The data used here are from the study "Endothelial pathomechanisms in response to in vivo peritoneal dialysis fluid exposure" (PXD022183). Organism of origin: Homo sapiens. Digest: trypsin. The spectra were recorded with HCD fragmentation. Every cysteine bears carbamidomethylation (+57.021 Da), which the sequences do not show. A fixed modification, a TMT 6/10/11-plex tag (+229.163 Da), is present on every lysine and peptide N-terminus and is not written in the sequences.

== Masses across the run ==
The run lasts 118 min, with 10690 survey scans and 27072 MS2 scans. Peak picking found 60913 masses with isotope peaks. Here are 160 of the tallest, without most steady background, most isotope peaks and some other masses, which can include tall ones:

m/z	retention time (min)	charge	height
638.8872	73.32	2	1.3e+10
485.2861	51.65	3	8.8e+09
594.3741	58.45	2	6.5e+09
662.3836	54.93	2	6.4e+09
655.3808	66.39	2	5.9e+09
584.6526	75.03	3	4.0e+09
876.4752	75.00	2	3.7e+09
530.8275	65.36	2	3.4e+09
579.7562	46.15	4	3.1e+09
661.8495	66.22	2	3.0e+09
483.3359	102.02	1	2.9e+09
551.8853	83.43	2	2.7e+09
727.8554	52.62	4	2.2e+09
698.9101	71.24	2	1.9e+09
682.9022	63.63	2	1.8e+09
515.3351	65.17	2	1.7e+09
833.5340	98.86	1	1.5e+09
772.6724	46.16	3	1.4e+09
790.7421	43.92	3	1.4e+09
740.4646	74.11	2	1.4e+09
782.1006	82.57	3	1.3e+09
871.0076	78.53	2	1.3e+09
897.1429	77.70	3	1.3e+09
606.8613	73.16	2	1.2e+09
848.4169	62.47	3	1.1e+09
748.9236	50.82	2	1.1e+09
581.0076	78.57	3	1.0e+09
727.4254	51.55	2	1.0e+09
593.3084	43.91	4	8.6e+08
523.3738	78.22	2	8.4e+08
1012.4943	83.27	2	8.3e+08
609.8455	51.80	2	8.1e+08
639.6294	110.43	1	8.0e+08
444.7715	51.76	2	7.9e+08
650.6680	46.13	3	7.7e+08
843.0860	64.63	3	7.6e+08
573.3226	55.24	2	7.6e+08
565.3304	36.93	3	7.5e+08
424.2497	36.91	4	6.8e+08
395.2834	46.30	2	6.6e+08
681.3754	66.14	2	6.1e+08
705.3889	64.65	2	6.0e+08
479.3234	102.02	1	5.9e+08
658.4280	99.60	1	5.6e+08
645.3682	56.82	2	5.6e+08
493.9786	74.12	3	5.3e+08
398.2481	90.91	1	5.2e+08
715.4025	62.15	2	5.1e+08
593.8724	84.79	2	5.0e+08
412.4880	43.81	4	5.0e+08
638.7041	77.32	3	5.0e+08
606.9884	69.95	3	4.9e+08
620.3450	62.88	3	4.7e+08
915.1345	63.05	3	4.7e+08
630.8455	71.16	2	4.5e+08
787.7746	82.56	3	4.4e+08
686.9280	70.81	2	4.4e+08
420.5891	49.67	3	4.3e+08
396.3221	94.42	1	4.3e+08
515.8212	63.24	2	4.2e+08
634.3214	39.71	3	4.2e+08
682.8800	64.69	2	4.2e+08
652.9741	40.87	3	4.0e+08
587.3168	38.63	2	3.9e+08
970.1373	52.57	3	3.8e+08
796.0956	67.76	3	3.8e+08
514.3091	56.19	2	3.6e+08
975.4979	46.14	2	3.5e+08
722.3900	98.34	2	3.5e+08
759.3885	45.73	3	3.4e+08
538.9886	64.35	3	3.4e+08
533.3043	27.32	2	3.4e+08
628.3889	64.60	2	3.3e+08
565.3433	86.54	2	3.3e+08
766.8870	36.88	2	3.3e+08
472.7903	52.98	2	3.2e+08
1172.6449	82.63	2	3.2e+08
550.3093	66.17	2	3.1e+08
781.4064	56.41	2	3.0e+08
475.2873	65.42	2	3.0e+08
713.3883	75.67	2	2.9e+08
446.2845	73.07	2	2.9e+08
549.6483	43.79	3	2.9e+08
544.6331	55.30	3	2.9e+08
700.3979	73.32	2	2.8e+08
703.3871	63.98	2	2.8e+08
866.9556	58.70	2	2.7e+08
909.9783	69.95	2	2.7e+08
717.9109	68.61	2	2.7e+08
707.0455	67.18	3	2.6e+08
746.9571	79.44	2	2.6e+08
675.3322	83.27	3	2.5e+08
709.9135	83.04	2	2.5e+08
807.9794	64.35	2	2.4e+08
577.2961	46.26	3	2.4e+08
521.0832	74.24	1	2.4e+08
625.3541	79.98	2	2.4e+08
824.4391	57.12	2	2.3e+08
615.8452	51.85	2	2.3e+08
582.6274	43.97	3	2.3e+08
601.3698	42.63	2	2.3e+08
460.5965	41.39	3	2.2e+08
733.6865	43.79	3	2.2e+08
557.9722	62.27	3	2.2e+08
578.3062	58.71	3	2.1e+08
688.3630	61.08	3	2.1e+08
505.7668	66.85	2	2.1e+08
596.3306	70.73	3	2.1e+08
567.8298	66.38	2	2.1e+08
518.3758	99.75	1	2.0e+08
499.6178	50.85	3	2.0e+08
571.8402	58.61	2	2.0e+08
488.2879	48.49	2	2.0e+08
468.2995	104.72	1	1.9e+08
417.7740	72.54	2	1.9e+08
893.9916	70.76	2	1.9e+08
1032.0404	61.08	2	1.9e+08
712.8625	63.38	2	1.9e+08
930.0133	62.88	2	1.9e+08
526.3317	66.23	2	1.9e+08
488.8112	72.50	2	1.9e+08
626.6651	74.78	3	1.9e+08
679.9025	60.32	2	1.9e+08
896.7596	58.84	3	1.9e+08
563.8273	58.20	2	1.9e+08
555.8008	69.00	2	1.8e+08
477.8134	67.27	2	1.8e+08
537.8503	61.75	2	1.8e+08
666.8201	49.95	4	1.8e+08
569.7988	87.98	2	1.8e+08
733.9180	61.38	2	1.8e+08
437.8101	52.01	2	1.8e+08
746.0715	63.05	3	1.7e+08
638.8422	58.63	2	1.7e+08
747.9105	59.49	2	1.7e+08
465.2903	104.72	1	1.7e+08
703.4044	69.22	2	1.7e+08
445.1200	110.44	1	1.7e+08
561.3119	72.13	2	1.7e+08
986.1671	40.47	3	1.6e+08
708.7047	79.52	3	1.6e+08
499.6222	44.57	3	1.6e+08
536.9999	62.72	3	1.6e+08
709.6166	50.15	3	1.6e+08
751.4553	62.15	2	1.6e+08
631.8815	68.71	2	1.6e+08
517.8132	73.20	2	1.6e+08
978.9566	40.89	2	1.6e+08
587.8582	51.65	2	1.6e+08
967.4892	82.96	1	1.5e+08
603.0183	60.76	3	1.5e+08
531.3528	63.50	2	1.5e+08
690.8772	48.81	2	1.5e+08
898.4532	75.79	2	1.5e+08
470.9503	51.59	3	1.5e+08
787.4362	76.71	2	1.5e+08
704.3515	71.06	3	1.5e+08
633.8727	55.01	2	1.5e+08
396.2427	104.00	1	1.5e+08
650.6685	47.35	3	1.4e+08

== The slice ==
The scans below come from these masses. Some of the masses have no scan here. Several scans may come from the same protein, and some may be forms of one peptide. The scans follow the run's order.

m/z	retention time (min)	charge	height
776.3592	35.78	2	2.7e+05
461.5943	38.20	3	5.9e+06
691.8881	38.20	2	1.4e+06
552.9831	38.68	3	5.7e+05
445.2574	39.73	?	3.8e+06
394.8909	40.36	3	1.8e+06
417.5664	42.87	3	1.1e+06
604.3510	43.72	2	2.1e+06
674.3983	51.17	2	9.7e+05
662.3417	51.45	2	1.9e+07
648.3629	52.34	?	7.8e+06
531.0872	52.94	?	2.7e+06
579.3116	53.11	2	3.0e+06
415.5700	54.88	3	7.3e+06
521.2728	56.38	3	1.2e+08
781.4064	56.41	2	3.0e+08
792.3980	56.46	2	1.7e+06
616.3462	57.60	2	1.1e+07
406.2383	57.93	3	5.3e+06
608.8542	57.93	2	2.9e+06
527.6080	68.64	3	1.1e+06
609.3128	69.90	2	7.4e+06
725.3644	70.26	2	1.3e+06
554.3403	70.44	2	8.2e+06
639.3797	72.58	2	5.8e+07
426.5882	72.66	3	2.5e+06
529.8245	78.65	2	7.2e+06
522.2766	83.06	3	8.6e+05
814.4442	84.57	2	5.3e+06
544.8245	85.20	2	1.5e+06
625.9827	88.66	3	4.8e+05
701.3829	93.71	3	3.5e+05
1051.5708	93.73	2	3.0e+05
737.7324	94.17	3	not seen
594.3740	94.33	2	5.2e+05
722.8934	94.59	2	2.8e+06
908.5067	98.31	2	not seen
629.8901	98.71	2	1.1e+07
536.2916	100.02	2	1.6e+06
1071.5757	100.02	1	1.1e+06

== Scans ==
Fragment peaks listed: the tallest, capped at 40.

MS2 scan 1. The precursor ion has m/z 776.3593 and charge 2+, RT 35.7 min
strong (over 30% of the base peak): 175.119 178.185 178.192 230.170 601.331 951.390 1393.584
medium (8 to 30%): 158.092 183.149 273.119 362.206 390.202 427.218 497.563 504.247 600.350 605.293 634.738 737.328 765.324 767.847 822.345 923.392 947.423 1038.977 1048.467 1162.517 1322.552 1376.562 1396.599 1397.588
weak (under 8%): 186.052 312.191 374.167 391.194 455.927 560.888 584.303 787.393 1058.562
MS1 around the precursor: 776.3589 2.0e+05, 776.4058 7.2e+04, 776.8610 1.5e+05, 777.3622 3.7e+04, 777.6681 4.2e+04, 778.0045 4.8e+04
Fragment ions:
y1: 175.12
y3: 391.19
y5: 601.33
y7: 787.39
y8: 947.42
y9: 1048.47
y10: 1162.52
b1: 390.20
b2: 504.25
b3: 605.29
b4: 765.32
b5: 822.35
b6: 951.39
y1-NH3: 158.09
y2-NH3: 273.12
y3-NH3: 374.17
y5-NH3: 584.30
a1: 362.21
a4: 737.33
a6: 923.39
prec-NH3^2+: 767.85
int(PIT): 312.19
int(PITD): 427.22
cleaved tag: 230.17
Best hit: CNTCGEPITDR
How sure: 99%
Source protein: Zyxin (ZYX, Q15942)

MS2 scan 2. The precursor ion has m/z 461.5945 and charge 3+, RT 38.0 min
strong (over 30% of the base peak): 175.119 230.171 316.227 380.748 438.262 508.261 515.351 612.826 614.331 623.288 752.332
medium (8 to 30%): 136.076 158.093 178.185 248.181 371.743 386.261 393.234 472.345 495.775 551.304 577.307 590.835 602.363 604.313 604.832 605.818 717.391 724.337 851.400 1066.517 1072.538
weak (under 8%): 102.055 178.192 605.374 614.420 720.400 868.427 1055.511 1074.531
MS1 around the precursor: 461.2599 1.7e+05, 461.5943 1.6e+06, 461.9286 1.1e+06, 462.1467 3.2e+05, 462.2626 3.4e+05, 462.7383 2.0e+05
Fragment ions:
y1: 175.12
y3^2+: 316.23
y4^2+: 380.75
y5^2+: 438.26
y6^2+: 495.78
b1: 393.23
b2: 508.26
b3: 623.29
b4: 752.33
b5: 851.40
b6^2+: 604.83
y1-NH3: 158.09
y2-NH3: 515.35
y3-NH3: 614.42
y4-H2O^2+: 371.74
a4: 724.34
E immonium: 102.06
Y immonium: 136.08
cleaved tag: 230.17
Best hit: YDDEVKR
How sure: 99%
Source protein: NADH dehydrogenase [ubiquinone] iron-sulfur protein 3, mitochondrial (NDUFS3, O75489)

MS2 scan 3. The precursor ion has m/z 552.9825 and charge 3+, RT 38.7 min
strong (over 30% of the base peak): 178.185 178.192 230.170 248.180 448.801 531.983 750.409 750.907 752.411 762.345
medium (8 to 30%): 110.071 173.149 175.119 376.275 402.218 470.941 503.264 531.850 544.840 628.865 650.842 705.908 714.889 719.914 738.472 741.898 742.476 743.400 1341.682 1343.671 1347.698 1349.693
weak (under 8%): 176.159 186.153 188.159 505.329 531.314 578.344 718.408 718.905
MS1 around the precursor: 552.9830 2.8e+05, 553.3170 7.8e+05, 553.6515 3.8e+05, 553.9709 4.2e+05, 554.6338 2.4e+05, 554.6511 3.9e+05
Fragment ions: no ion series assigned
Best hit: unassigned

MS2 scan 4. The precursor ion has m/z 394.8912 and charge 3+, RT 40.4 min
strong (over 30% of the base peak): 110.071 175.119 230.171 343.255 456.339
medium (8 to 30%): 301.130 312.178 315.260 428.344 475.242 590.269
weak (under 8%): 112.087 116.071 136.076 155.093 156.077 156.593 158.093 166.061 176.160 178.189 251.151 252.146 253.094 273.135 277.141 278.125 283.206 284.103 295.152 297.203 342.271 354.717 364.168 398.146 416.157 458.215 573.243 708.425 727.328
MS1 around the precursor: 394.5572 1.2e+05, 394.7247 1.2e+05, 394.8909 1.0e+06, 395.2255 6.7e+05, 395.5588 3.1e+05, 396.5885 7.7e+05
Fragment ions:
y1: 175.12
y2: 312.18
y2^2+: 156.59
y3: 475.24
y4: 590.27
y5: 727.33
y5^2+: 364.17
b1: 343.26
b2: 456.34
b3^2+: 297.20
b4: 708.43
b4^2+: 354.72
y1-NH3: 158.09
y2-NH3: 295.15
y3-NH3: 458.22
y4-NH3: 573.24
a1: 315.26
a2: 428.34
int(LH): 251.15
int(HD): 253.09
int(YH-CO): 273.14
int(YH): 301.13
int(HDY): 416.16
H immonium: 110.07
R-NH3 immonium: 112.09
Y immonium: 136.08
cleaved tag: 230.17
Best hit: LLHDYHR
How sure: 99%
Source protein: TBC1 domain family member 1 (TBC1D1, Q86TI0) (or a close relative)

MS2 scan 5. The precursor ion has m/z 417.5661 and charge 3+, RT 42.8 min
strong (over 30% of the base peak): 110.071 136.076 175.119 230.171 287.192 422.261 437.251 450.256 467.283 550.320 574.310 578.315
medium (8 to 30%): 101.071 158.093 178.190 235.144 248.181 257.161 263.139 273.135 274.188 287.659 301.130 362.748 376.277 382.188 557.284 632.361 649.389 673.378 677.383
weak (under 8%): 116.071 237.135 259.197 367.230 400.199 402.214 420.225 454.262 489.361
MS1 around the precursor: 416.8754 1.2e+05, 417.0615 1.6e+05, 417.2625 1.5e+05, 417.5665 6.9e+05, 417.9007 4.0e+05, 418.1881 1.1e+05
Fragment ions:
y1: 175.12
y2: 274.19
y3: 437.25
y4: 574.31
y4^2+: 287.66
y5: 673.38
b1: 287.19
b2: 450.26
b3: 578.32
b4: 677.38
y1-NH3: 158.09
y2-NH3: 257.16
y3-NH3: 420.23
y4-NH3: 557.28
a1: 259.20
a2: 422.26
a3: 550.32
a4: 649.39
int(YV-CO): 235.14
int(VH): 237.14
int(YV): 263.14
int(HY-CO): 273.14
int(HY): 301.13
int(VHY): 400.20
Q immonium: 101.07
H immonium: 110.07
Y immonium: 136.08
cleaved tag: 230.17
Best hit: GYQVHYVR
How sure: 99%
Source protein: Receptor-type tyrosine-protein phosphatase S (PTPRS, Q13332) (or a close relative)

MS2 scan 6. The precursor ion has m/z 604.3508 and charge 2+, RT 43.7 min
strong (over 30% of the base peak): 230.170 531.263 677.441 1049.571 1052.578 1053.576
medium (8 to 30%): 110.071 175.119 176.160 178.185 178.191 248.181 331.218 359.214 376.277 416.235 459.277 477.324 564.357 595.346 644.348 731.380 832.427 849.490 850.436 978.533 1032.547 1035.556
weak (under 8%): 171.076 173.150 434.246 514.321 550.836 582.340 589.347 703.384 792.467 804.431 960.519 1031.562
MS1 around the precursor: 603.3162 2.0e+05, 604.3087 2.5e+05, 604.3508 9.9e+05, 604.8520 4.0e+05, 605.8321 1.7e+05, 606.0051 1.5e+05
Fragment ions:
y1: 376.28
y2: 477.32
y3: 564.36
y4: 677.44
y5: 792.47
y6: 849.49
b1: 359.21
b2: 416.24
b3: 531.26
b4: 644.35
b5: 731.38
b6: 832.43
a1: 331.22
a5: 703.38
a6: 804.43
prec-H2O^2+: 595.35
cleaved tag: 230.17
Best hit: EGDLSTK
How sure: 99%
Source protein: Protein-glutamine gamma-glutamyltransferase 2 (TGM2, P21980)

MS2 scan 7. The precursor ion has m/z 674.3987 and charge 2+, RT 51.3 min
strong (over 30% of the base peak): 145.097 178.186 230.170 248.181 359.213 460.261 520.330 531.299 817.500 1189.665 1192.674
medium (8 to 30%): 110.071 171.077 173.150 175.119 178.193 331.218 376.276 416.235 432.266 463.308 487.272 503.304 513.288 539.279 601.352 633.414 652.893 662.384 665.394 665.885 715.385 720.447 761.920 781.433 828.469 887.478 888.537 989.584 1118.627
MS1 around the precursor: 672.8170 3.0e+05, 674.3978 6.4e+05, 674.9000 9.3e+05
Fragment ions:
y1: 376.28
y2: 463.31
y3: 520.33
y4: 633.41
y5: 720.45
y6: 817.50
y7: 888.54
y8: 989.58
b1: 359.21
b2: 460.26
b3: 531.30
b5: 715.39
b6: 828.47
b3-H2O: 513.29
a1: 331.22
a2: 432.27
a3: 503.30
prec-H2O^2+: 665.39
prec-NH3^2+: 665.89
cleaved tag: 230.17
Best hit: ETAPSLGSK
How sure: 99%
Source protein: Mitochondrial brown fat uncoupling protein 1 (UCP1, P25874)

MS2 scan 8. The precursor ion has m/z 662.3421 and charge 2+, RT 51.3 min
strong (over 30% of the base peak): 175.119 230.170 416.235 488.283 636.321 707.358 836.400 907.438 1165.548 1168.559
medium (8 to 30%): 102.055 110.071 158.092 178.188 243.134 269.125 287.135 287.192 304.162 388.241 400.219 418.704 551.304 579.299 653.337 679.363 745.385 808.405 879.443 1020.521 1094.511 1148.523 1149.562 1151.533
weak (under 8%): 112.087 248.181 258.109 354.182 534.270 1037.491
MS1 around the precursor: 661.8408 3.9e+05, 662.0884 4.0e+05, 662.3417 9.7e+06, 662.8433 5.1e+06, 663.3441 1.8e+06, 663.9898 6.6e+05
Fragment ions:
y1: 175.12
y2: 304.16
y4: 488.28
y7: 745.39
y9: 1037.49
b1: 287.19
b2: 416.24
b3: 579.30
b4: 636.32
b5: 707.36
b6: 836.40
b7: 907.44
b8: 1020.52
b9: 1149.56
y1-NH3: 158.09
y2-NH3: 287.14
y3-NH3: 400.22
a2: 388.24
a3: 551.30
a5: 679.36
a6: 808.41
a7: 879.44
prec-H2O^2+: 653.34
int(LE): 243.13
int(GAE): 258.11
E immonium: 102.06
R-NH3 immonium: 112.09
cleaved tag: 230.17
Best hit: GEYGAEALER
How sure: 99%
Source protein: Hemoglobin subunit alpha (HBA1, P69905) (or a close relative)

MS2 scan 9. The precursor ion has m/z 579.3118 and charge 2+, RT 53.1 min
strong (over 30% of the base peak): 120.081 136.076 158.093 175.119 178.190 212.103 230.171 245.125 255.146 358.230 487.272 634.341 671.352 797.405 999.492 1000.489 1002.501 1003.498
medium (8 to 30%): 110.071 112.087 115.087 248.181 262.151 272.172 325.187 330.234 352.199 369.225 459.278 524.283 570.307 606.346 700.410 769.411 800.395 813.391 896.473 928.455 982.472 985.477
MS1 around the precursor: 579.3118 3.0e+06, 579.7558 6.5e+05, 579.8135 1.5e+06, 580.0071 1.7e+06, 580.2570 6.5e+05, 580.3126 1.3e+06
Fragment ions:
y1: 175.12
y2: 262.15
y4: 524.28
y5: 671.35
y6: 800.40
b1: 358.23
b2: 487.27
b3: 634.34
b4: 797.41
b5: 896.47
y1-NH3: 158.09
y2-NH3: 245.13
a1: 330.23
a2: 459.28
a3: 606.35
a4: 769.41
prec-H2O^2+: 570.31
R-NH3 immonium: 112.09
F immonium: 120.08
Y immonium: 136.08
cleaved tag: 230.17
Best hit: QEFYVSR
How sure: 99%
Source protein: Collagen alpha-1(XII) chain (COL12A1, Q99715)

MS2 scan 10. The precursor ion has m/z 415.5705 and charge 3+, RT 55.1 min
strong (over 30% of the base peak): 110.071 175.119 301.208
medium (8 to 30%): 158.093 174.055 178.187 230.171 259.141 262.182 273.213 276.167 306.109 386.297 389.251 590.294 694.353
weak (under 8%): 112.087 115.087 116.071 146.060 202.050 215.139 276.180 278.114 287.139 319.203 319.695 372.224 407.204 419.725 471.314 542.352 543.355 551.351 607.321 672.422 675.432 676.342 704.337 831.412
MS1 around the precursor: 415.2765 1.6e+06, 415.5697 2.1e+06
Fragment ions:
y1: 175.12
y2: 276.17
y3: 389.25
y4: 607.32
y5: 694.35
y6: 831.41
b1: 301.21
b3: 551.35
b3^2+: 276.18
b4^2+: 319.70
y1-NH3: 158.09
y2-NH3: 259.14
y3-NH3: 372.22
y4-NH3: 590.29
y5-H2O: 676.34
y6-H2O^2+: 407.20
b5-H2O^2+: 419.73
a1: 273.21
a2: 386.30
int(LT): 215.14
int(SW(diox)-CO): 278.11
int(SW(diox)): 306.11
H immonium: 110.07
R-NH3 immonium: 112.09
cleaved tag: 230.17
Best hit: AIHSW(diox)LTR
How sure: 90%
Source protein: Proteasome subunit beta type-4 (PSMB4, P28070)

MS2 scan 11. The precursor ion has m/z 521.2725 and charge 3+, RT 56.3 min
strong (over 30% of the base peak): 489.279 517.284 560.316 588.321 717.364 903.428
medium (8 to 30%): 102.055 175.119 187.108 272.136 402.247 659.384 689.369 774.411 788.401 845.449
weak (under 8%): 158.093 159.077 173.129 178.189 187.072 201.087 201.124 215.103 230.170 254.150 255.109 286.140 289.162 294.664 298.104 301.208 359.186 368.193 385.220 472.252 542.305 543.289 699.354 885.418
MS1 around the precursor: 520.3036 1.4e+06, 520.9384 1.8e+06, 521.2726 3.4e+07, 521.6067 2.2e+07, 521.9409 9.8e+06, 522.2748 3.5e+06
Fragment ions:
y1: 175.12
y2: 289.16
y4: 489.28
y5: 560.32
y6: 659.38
y7: 774.41
y8: 845.45
b1: 301.21
b3: 517.28
b4: 588.32
b5: 717.36
b6: 788.40
b7: 903.43
y1-NH3: 158.09
y2-NH3: 272.14
y3-NH3: 385.22
y4-NH3: 472.25
y5-H2O: 542.31
y5-NH3: 543.29
b5-H2O: 699.35
b7-H2O: 885.42
a5: 689.37
int(AS): 159.08
int(SL-CO): 173.13
int(DA): 187.07
int(DV-CO): 187.11
int(AE): 201.09
int(SL): 201.12
int(DV): 215.10
int(ADV): 286.14
E immonium: 102.06
cleaved tag: 230.17
Best hit: ATDAEADVASLNR
How sure: 99%
Source protein: Tropomyosin beta chain (TPM2, P07951) (or a close relative)

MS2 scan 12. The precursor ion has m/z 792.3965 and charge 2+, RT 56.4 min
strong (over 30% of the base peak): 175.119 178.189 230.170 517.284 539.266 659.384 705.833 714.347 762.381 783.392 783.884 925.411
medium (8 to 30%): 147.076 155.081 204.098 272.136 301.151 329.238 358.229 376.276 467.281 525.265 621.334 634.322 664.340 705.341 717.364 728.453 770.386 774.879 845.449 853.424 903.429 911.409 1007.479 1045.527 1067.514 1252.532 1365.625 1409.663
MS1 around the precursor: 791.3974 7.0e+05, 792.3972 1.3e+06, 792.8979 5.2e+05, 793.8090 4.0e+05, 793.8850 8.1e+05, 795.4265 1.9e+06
Fragment ions:
y1: 175.12
y6: 659.38
y8: 845.45
y10: 1067.51
b3: 517.28
b7: 925.41
b12: 1409.66
y2-NH3: 272.14
prec-H2O^2+: 783.39
prec-NH3^2+: 783.88
cleaved tag: 230.17
Best hit: ATDAEADVASLNR with a sodium ion in place of a proton (+21.982 Da) (unlocalised)
How sure: 40%
Source protein: Tropomyosin beta chain (TPM2, P07951) (or a close relative), if the peptide is right

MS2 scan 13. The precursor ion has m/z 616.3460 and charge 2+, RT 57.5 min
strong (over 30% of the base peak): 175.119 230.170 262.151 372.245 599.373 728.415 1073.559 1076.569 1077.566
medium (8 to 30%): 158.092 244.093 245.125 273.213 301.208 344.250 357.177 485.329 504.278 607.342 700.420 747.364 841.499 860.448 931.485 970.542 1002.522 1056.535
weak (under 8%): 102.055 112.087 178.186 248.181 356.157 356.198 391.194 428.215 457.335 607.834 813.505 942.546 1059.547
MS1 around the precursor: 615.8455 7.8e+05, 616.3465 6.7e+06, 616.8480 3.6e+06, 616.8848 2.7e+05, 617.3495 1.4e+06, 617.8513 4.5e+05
Fragment ions:
y1: 175.12
y2: 262.15
y3: 391.19
y4: 504.28
y6: 747.36
y7: 860.45
y8: 931.49
b1: 301.21
b2: 372.25
b3: 485.33
b4: 599.37
b5: 728.42
b6: 841.50
b7: 970.54
y1-NH3: 158.09
y2-NH3: 245.13
a1: 273.21
a2: 344.25
a3: 457.34
a5: 700.42
a6: 813.51
a7: 942.55
prec-H2O^2+: 607.34
prec-NH3^2+: 607.83
int(NE): 244.09
int(LNE): 357.18
int(ALNE): 428.22
E immonium: 102.06
R-NH3 immonium: 112.09
cleaved tag: 230.17
Best hit: AALNEIESR
How sure: 99%
Source protein: Syntaxin-11 (STX11, O75558)

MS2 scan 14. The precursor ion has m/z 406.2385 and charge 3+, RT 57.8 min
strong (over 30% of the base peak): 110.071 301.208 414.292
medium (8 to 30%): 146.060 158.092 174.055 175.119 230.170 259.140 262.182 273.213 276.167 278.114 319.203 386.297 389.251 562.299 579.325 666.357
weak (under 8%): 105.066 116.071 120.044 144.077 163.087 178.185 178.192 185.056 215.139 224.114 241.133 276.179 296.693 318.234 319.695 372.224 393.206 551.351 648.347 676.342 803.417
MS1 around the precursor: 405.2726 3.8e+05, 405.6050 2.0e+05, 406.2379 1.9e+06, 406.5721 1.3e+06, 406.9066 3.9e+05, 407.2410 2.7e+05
Against scan 10, the neutral mass is about 28.00 Da lighter. The peaks in common include scan 10's b1, b3, b3^2+, b4^2+, y1, y2 and y3. Shifted by that mass: scan 10's y4 to 579.33, y5 to 666.36, y6 to 803.42.
Fragment ions:
y1: 175.12
y2: 276.17
y3: 389.25
y4: 579.33
y5: 666.36
y6: 803.42
b1: 301.21
b2: 414.29
b3: 551.35
b3^2+: 276.18
b4^2+: 319.70
y1-NH3: 158.09
y2-NH3: 259.14
y3-NH3: 372.22
y4-NH3: 562.30
y5-H2O: 648.35
y6-H2O^2+: 393.21
a1: 273.21
a2: 386.30
int(LT): 215.14
int(SW(kyn)): 278.11
H immonium: 110.07
cleaved tag: 230.17
Best hit: AIHSW(kyn)LTR
How sure: 90%
Source protein: Proteasome subunit beta type-4 (PSMB4, P28070)

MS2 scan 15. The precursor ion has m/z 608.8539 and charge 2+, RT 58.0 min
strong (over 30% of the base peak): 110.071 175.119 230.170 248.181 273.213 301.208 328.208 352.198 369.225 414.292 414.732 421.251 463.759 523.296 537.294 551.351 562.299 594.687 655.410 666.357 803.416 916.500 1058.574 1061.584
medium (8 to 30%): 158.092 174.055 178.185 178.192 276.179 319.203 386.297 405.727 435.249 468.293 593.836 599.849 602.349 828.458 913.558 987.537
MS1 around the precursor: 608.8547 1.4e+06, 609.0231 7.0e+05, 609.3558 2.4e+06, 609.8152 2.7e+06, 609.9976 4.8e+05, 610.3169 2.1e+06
Same neutral mass as scan 14, at another charge and at about the same time. Shared peaks include that scan's b1, b2, b3, y1, y5 and y6.
Fragment ions:
y1: 175.12
y5: 666.36
y6: 803.42
y7: 916.50
b1: 301.21
b2: 414.29
b3: 551.35
b5: 828.46
b5^2+: 414.73
y1-NH3: 158.09
y4-NH3: 562.30
b5-H2O^2+: 405.73
a1: 273.21
a2: 386.30
prec-H2O^2+: 599.85
H immonium: 110.07
cleaved tag: 230.17
Best hit: AIHSW(kyn)LTR
How sure: 90%
Source protein: Proteasome subunit beta type-4 (PSMB4, P28070)

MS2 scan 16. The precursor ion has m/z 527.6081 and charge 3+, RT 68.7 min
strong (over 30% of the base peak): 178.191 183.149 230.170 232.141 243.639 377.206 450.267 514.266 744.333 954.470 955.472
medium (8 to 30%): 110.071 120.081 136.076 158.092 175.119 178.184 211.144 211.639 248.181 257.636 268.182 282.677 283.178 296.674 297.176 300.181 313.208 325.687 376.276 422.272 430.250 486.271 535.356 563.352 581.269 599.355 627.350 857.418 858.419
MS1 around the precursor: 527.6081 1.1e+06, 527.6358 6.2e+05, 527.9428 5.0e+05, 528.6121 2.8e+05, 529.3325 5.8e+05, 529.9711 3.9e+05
Fragment ions:
y1: 175.12
y2: 232.14
y5: 581.27
y6: 744.33
y7: 857.42
y8: 954.47
b1: 377.21
b2: 514.27
b2^2+: 257.64
b3: 627.35
y1-NH3: 158.09
b2-CH4SO: 450.27
b3-CH4SO: 563.35
a2: 486.27
a3: 599.36
int(IP-CO): 183.15
int(IP): 211.14
H immonium: 110.07
F immonium: 120.08
Y immonium: 136.08
cleaved tag: 230.17
Best hit: M(ox)HIPIYSFDGR
How sure: 99%
Source protein: Collagen alpha-1(XV) chain (COL15A1, P39059)

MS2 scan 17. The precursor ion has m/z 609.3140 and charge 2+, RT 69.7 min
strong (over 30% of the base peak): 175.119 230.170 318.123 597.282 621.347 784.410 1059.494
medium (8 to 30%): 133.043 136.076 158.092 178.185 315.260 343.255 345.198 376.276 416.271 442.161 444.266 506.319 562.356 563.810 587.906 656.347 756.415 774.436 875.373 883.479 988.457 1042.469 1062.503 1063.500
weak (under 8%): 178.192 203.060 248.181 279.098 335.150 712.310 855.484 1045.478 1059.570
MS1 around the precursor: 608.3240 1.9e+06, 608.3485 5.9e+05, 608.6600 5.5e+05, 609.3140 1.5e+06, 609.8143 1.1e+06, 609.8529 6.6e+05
Fragment ions:
y1: 175.12
y2: 335.15
y4: 597.28
y5: 712.31
y6: 875.37
b1: 343.26
b2: 506.32
b3: 621.35
b4: 784.41
b5: 883.48
y1-NH3: 158.09
y2-NH3: 318.12
a1: 315.26
a4: 756.42
a5: 855.48
int(YD): 279.10
int(YDY): 442.16
C(cam) immonium: 133.04
Y immonium: 136.08
cleaved tag: 230.17
Best hit: LYDYVCR
How sure: 99%
Source protein: Synemin (SYNM, O15061)

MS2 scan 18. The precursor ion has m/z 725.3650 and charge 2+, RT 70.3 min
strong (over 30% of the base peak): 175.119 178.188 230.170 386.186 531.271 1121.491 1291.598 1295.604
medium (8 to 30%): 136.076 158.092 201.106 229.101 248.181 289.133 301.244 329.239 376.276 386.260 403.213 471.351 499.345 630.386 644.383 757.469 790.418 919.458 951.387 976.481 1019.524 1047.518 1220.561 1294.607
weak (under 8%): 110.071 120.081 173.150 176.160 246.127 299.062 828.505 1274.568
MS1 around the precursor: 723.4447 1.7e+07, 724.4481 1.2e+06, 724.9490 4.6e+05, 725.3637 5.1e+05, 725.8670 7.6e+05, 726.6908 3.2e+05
Fragment ions:
y1: 175.12
y3: 403.21
y5: 531.27
y8: 951.39
y10: 1121.49
b1: 329.24
b2: 386.26
b3: 499.35
b4: 630.39
b5: 790.42
b6: 919.46
b7: 976.48
b8: 1047.52
y1-NH3: 158.09
y2-NH3: 289.13
y3-NH3: 386.19
a1: 301.24
a3: 471.35
a8: 1019.52
int(PM-CO): 201.11
int(PM): 229.10
cleaved tag: 230.17
Best hit: VGLMCEGAPMR
How sure: 99%
Source protein: Aminomethyltransferase, mitochondrial (AMT, P48728)

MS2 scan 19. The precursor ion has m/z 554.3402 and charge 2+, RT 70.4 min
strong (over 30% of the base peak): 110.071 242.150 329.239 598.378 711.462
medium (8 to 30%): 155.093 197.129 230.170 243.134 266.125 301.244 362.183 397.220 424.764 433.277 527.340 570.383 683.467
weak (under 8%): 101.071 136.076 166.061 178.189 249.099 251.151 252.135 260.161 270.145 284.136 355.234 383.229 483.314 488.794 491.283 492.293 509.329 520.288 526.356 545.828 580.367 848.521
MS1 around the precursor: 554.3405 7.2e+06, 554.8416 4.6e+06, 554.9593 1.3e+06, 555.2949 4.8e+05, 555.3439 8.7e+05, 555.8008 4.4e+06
Fragment ions:
y2: 260.16
y3: 397.22
b1: 329.24
b3: 527.34
b4: 598.38
b5: 711.46
b6: 848.52
b6^2+: 424.76
b7^2+: 488.79
y2-H2O: 242.15
y2-NH3: 243.13
y4-H2O: 492.29
b3-H2O: 509.33
b4-H2O: 580.37
a1: 301.24
a4: 570.38
a5: 683.47
prec-NH3^2+: 545.83
int(IH): 251.15
int(PTA-H2O): 252.14
int(HQ): 266.13
int(PTA): 270.15
int(PTAI): 383.23
int(PTAIH): 520.29
Q immonium: 101.07
H immonium: 110.07
cleaved tag: 230.17
Best hit: VPTAIHQL
How sure: 99%
Source protein: Prolargin (PRELP, P51888)

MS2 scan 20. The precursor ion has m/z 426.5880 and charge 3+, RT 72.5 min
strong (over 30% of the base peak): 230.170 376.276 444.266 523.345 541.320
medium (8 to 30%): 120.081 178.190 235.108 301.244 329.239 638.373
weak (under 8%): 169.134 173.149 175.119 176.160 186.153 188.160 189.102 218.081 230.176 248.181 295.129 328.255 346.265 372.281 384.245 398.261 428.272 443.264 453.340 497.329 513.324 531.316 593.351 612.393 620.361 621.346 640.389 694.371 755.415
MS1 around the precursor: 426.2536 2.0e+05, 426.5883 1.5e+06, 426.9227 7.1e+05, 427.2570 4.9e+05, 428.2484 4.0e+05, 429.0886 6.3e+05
Fragment ions:
y1: 376.28
y2: 523.35
y3: 638.37
b1: 329.24
b2: 444.27
b3: 541.32
b4: 640.39
b5: 755.42
y3-H2O: 620.36
y3-NH3: 621.35
a1: 301.24
a3: 513.32
a4: 612.39
F immonium: 120.08
cleaved tag: 230.17
Best hit: VDPVN(deam)FK
How sure: 99%
Source protein: Hemoglobin subunit alpha (HBA1, P69905) (or a close relative)

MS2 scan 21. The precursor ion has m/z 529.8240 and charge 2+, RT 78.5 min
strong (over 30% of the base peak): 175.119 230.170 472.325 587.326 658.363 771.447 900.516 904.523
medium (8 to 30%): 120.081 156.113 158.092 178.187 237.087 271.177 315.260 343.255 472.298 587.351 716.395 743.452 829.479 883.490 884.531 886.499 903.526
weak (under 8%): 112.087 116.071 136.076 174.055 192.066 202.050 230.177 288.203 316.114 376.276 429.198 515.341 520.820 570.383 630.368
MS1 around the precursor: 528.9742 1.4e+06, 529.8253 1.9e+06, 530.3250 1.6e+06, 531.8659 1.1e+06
Fragment ions:
y1: 175.12
y2: 288.20
y4: 472.33
y5: 587.35
y6: 716.40
b1: 343.26
b2: 472.30
b3: 587.33
b4: 658.36
b5: 771.45
b6: 884.53
y1-NH3: 158.09
y2-NH3: 271.18
a1: 315.26
a4: 630.37
a5: 743.45
prec-H2O^2+: 520.82
int(EDA): 316.11
int(EDAL): 429.20
R-NH3 immonium: 112.09
cleaved tag: 230.17
Best hit: LEDALLR
How sure: 99%
Source protein: Synemin (SYNM, O15061)

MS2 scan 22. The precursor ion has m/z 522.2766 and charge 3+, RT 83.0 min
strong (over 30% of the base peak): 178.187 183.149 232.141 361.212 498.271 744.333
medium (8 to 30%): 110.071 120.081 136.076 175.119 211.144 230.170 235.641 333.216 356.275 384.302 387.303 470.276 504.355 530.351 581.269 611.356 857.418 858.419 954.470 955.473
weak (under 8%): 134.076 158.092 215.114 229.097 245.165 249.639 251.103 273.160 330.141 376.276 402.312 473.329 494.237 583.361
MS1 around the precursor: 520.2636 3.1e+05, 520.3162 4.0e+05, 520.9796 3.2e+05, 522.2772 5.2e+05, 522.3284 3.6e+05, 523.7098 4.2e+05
Compared with scan 16, this peptide measures about 15.99 Da lighter. Shared peaks include that scan's y1, y2, y5, y6, y7 and y8. Shifted by that mass, divided by the ion's charge: that scan's b1 to 361.21, b2 to 498.27, b2^2+ to 249.64, b3 to 611.36.
Fragment ions:
y1: 175.12
y2: 232.14
y4: 494.24
y5: 581.27
y6: 744.33
y7: 857.42
y8: 954.47
b1: 361.21
b2: 498.27
b2^2+: 249.64
b3: 611.36
y1-NH3: 158.09
y2-NH3: 215.11
y3-NH3: 330.14
a1: 333.22
a2: 470.28
a3: 583.36
int(IP-CO): 183.15
int(IP): 211.14
int(YS): 251.10
H immonium: 110.07
F immonium: 120.08
Y immonium: 136.08
cleaved tag: 230.17
Best hit: MHIPIYSFDGR
How sure: 99%
Source protein: Collagen alpha-1(XV) chain (COL15A1, P39059)

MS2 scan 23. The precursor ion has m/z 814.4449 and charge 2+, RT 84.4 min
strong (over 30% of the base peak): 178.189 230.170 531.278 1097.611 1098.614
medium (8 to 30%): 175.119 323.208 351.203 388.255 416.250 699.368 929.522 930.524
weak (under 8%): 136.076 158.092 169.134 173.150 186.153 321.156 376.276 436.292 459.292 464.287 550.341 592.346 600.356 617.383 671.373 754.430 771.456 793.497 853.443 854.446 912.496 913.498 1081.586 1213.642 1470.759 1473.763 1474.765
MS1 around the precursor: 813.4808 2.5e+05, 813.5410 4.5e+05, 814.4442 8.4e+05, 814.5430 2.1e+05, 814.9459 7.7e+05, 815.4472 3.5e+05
Fragment ions:
y1: 175.12
y8: 929.52
y10: 1097.61
b1: 416.25
b2: 531.28
b4: 699.37
b6: 853.44
y1-NH3: 158.09
y2-NH3: 321.16
y8-NH3: 912.50
a1: 388.26
a4: 671.37
int(PGPV): 351.20
int(PGPVL): 464.29
int(PGPVLQ): 592.35
Y immonium: 136.08
cleaved tag: 230.17
y8 iso1: 930.52
Best hit: WDPAPGPVLQYR
How sure: 90%
Source protein: Collagen alpha-1(XII) chain (COL12A1, Q99715)

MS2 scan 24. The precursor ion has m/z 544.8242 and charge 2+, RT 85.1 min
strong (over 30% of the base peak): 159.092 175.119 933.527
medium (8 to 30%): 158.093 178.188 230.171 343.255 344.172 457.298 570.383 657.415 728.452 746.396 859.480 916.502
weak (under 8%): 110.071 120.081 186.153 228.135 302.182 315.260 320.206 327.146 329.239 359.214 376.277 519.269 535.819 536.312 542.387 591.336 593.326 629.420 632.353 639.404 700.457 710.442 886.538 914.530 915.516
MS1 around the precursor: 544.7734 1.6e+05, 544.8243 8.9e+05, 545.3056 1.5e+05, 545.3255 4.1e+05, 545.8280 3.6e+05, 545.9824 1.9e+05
Fragment ions:
y1: 175.12
y4: 519.27
y5: 632.35
y6: 746.40
b1: 343.26
b2: 457.30
b3: 570.38
b4: 657.42
b5: 728.45
b6: 914.53
y1-NH3: 158.09
y2-NH3: 344.17
b4-H2O: 639.40
b5-H2O: 710.44
a1: 315.26
a3: 542.39
a4: 629.42
a5: 700.46
a6: 886.54
prec-H2O^2+: 535.82
prec-NH3^2+: 536.31
int(NL): 228.14
W immonium: 159.09
cleaved tag: 230.17
Best hit: LNLSAWR
How sure: 99%
Source protein: Eosinophil peroxidase (EPX, P11678)

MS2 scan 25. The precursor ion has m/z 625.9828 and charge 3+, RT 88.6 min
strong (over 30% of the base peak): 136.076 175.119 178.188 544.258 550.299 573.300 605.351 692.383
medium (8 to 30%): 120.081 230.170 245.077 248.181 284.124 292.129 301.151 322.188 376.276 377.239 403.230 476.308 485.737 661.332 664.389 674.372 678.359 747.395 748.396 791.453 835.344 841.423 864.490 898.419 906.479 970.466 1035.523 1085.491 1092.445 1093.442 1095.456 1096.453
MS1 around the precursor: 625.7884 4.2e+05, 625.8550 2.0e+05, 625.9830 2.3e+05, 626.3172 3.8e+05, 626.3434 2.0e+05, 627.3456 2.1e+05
Fragment ions:
y1: 175.12
y3: 403.23
y4: 550.30
y5: 678.36
y6: 841.42
y7: 970.47
y7^2+: 485.74
y8: 1085.49
b1: 377.24
b2: 476.31
b3: 605.35
b4: 692.38
b5: 791.45
b6: 906.48
b7: 1035.52
y5-NH3: 661.33
b4-H2O: 674.37
a4: 664.39
int(DE): 245.08
int(YQ): 292.13
F immonium: 120.08
Y immonium: 136.08
cleaved tag: 230.17
Best hit: FVESVDEYQFVER
How sure: 99%
Source protein: Large ribosomal subunit protein mL49 (MRPL49, Q13405)

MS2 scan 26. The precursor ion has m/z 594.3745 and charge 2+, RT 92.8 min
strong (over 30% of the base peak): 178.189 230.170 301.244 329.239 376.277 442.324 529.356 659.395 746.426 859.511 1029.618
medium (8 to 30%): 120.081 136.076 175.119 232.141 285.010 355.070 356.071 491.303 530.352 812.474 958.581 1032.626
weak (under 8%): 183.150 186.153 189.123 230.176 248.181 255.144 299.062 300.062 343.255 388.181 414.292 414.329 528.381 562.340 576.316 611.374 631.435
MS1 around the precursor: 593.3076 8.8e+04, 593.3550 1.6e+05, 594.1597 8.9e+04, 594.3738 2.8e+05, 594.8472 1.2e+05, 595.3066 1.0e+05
Fragment ions:
y1: 376.28
y2: 491.30
y3: 562.34
y4: 659.40
y5: 746.43
y6: 859.51
b1: 329.24
b2: 442.32
b3: 529.36
b6: 812.47
a1: 301.24
a2: 414.33
cleaved tag: 230.17
Best hit: VLSPADK
How sure: 99%
Source protein: Hemoglobin subunit alpha (HBA1, P69905) (or a close relative)

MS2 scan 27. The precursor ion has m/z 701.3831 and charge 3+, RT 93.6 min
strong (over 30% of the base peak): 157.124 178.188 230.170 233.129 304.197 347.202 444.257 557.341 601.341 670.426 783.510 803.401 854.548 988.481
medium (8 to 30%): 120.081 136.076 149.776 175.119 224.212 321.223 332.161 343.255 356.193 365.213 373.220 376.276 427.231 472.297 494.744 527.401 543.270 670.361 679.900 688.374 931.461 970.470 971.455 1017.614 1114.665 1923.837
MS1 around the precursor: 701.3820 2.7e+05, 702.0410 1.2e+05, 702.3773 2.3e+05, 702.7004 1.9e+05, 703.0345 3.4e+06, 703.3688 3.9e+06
Fragment ions:
y1: 175.12
y3: 373.22
y4: 444.26
y5: 557.34
y6: 670.43
y7: 783.51
y8: 854.55
y9: 1017.61
y10: 1114.67
b1: 343.26
b2: 472.30
b3: 601.34
b4: 688.37
b5: 803.40
b6: 931.46
b7: 988.48
y3-NH3: 356.19
y4-NH3: 427.23
b4-H2O: 670.36
b7-H2O: 970.47
b7-NH3: 971.46
int(PYA): 332.16
Y immonium: 136.08
cleaved tag: 230.17
Best hit: IEESDQGPYAIILAPTR
How sure: 99%
Source protein: Probable ATP-dependent RNA helicase DDX23 (DDX23, Q9BUQ8)

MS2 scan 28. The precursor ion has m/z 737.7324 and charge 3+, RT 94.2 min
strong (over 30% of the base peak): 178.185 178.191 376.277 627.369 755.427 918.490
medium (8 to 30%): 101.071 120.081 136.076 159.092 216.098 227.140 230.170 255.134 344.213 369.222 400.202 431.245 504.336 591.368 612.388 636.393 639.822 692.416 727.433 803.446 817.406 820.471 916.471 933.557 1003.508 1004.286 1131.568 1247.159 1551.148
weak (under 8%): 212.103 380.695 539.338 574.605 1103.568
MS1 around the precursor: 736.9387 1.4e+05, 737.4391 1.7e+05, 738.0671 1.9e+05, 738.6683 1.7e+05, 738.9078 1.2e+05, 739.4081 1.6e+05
Fragment ions:
y1: 376.28
y2: 504.34
y3: 591.37
y4: 692.42
y5: 820.47
y6: 933.56
b1: 344.21
b5: 817.41
b6: 916.47
b7: 1003.51
b8: 1131.57
y5-NH3: 803.45
a8: 1103.57
Q immonium: 101.07
F immonium: 120.08
W immonium: 159.09
cleaved tag: 230.17
Best hit: NPW(diox)TGVSQFLQTSQK
How sure: 85%
Source protein: Ethanolamine-phosphate cytidylyltransferase (PCYT2, Q99447)

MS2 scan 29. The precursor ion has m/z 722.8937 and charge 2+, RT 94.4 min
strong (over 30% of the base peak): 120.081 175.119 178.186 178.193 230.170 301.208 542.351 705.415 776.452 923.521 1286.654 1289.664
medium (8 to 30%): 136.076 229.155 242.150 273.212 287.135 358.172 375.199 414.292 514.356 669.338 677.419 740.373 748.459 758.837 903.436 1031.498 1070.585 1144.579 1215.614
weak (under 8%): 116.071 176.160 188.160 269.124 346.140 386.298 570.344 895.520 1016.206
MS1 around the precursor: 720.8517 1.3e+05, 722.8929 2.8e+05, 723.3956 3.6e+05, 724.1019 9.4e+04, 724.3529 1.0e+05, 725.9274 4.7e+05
Fragment ions:
y1: 175.12
y3: 375.20
y5: 669.34
y6: 740.37
y7: 903.44
y8: 1031.50
y9: 1144.58
b1: 301.21
b2: 414.29
b3: 542.35
b4: 705.42
b5: 776.45
b6: 923.52
b7: 1070.59
y2-NH3: 287.14
y3-NH3: 358.17
a1: 273.21
a2: 386.30
a3: 514.36
a4: 677.42
a5: 748.46
a6: 895.52
int(LQ): 242.15
F immonium: 120.08
Y immonium: 136.08
cleaved tag: 230.17
Best hit: ALQYAFFAER
How sure: 99%
Source protein: Peroxisomal bifunctional enzyme (EHHADH, Q08426)

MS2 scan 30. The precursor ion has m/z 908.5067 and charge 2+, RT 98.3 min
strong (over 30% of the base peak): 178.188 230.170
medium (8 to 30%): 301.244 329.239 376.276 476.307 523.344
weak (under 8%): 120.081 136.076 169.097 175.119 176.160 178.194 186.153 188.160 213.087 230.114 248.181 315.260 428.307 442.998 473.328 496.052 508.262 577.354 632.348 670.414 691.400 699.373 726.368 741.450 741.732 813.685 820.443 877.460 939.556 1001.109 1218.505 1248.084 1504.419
Fragment ions:
y1: 376.28
y2: 523.34
y3: 670.41
y4: 741.45
y6: 939.56
b1: 329.24
b2: 476.31
b3: 577.35
b4: 691.40
b5: 820.44
b6: 877.46
a1: 301.24
F immonium: 120.08
cleaved tag: 230.17
Best hit: VFTNEGPTAFFK
How sure: 99%
Source protein: Mitochondrial brown fat uncoupling protein 1 (UCP1, P25874)

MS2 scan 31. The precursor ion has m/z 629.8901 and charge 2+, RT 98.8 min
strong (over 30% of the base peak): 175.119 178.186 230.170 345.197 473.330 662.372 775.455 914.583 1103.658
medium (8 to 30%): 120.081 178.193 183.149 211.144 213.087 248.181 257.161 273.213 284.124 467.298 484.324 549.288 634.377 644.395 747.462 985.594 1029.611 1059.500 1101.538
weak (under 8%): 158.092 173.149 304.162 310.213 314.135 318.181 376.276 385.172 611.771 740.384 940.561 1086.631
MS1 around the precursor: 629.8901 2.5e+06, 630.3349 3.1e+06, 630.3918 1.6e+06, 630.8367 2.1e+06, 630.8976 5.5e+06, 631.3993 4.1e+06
Fragment ions:
y1: 175.12
y4: 484.32
y8: 914.58
b1: 345.20
b3: 549.29
b4: 662.37
b5: 775.46
b7: 985.59
y1-NH3: 158.09
y2-NH3: 257.16
y4-NH3: 467.30
a4: 634.38
a5: 747.46
int(LP-CO): 183.15
int(LP): 211.14
int(PLV): 310.21
int(GFL): 318.18
F immonium: 120.08
cleaved tag: 230.17
Best hit: N(deam)GFLLPLVR
How sure: 99%
Source protein: Eosinophil peroxidase (EPX, P11678)

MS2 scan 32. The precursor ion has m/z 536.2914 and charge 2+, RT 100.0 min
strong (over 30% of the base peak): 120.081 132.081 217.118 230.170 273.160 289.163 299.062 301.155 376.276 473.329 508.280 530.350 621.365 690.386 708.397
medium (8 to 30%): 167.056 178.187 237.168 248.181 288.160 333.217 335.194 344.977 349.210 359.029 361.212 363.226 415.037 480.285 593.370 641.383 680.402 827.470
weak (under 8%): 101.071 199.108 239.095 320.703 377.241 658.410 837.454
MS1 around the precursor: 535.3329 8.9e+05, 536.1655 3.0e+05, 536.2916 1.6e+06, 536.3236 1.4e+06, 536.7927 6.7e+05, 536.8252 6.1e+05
Fragment ions:
y2: 217.12
b1: 361.21
b2: 508.28
b3: 621.37
b4: 708.40
y2-H2O: 199.11
b4-H2O: 690.39
b5-H2O: 837.45
a1: 333.22
a2: 480.29
a3: 593.37
a4: 680.40
F immonium: 120.08
cleaved tag: 230.17
Best hit: MFLSFPT
How sure: 95%
Source protein: Hemoglobin subunit alpha (HBA1, P69905) (or a close relative)

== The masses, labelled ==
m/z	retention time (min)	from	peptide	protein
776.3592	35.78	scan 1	CNTCGEPITDR	ZYX
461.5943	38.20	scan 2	YDDEVKR	NDUFS3
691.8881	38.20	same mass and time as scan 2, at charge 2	YDDEVKR	NDUFS3
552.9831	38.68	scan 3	not assigned	-
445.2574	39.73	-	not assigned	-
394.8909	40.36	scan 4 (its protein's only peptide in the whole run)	LLHDYHR	TBC1D1 (or a close relative) (rests on one peptide)
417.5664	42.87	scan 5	GYQVHYVR	PTPRS (or a close relative)
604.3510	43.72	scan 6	EGDLSTK	TGM2
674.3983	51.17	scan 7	ETAPSLGSK	UCP1
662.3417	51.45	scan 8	GEYGAEALER	HBA1 (or a close relative)
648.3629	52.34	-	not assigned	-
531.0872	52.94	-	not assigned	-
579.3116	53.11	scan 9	QEFYVSR	COL12A1
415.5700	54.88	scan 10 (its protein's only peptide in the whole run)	AIHSW(diox)LTR	PSMB4 (rests on one peptide)
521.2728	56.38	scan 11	ATDAEADVASLNR	TPM2 (or a close relative)
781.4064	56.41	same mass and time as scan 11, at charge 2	ATDAEADVASLNR	TPM2 (or a close relative)
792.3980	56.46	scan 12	ATDAEADVASLNR with a sodium ion in place of a proton (+21.982 Da) (unlocalised) (only a guess)	TPM2 (or a close relative), if the peptide is right
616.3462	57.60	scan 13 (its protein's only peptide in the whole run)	AALNEIESR	STX11 (rests on one peptide)
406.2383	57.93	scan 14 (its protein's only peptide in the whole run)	AIHSW(kyn)LTR	PSMB4 (rests on one peptide)
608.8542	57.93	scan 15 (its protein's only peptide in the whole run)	AIHSW(kyn)LTR	PSMB4 (rests on one peptide)
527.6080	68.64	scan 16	M(ox)HIPIYSFDGR	COL15A1
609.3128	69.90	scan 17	LYDYVCR	SYNM
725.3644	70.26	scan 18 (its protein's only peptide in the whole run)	VGLMCEGAPMR	AMT (rests on one peptide)
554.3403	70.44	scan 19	VPTAIHQL	PRELP
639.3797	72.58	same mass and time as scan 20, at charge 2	VDPVN(deam)FK	HBA1 (or a close relative)
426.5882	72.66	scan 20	VDPVN(deam)FK	HBA1 (or a close relative)
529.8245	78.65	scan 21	LEDALLR	SYNM
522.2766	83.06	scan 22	MHIPIYSFDGR	COL15A1
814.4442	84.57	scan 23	WDPAPGPVLQYR	COL12A1
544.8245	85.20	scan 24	LNLSAWR	EPX
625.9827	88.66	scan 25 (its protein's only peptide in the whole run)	FVESVDEYQFVER	MRPL49 (rests on one peptide)
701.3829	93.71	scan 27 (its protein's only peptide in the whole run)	IEESDQGPYAIILAPTR	DDX23 (rests on one peptide)
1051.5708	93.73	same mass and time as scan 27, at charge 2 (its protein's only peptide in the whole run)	IEESDQGPYAIILAPTR	DDX23 (rests on one peptide)
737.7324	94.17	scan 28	NPW(diox)TGVSQFLQTSQK	PCYT2
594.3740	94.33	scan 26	VLSPADK	HBA1 (or a close relative)
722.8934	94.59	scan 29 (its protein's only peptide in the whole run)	ALQYAFFAER	EHHADH (rests on one peptide)
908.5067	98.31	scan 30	VFTNEGPTAFFK	UCP1
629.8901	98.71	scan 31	N(deam)GFLLPLVR	EPX
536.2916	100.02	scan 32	MFLSFPT	HBA1 (or a close relative)
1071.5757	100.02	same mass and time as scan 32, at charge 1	MFLSFPT	HBA1 (or a close relative)

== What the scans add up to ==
- Scans 7 and 30: 2 peptides of Mitochondrial brown fat uncoupling protein 1 (UCP1, P25874). These scans cover residues 108-116 and 258-269 of its 307 residues.
- Scans 8, 20, 26 and 32: 4 peptides of Hemoglobin subunit alpha (HBA1, P69905). These scans cover residues 2-8, 23-39 and 94-100 of its 142 residues. 1 of the peptides could also come from a close relative.
- Scans 9 and 23: 2 peptides of Collagen alpha-1(XII) chain (COL12A1, Q99715). These scans cover residues 1428-1434 and 1954-1965 of its 3063 residues.
- Scans 17 and 21: 2 peptides of Synemin (SYNM, O15061). These scans cover residues 22-28 and 251-257 of its 1565 residues.
- Scans 24 and 31: 2 peptides of Eosinophil peroxidase (EPX, P11678). These scans cover residues 192-200 and 707-713 of its 715 residues.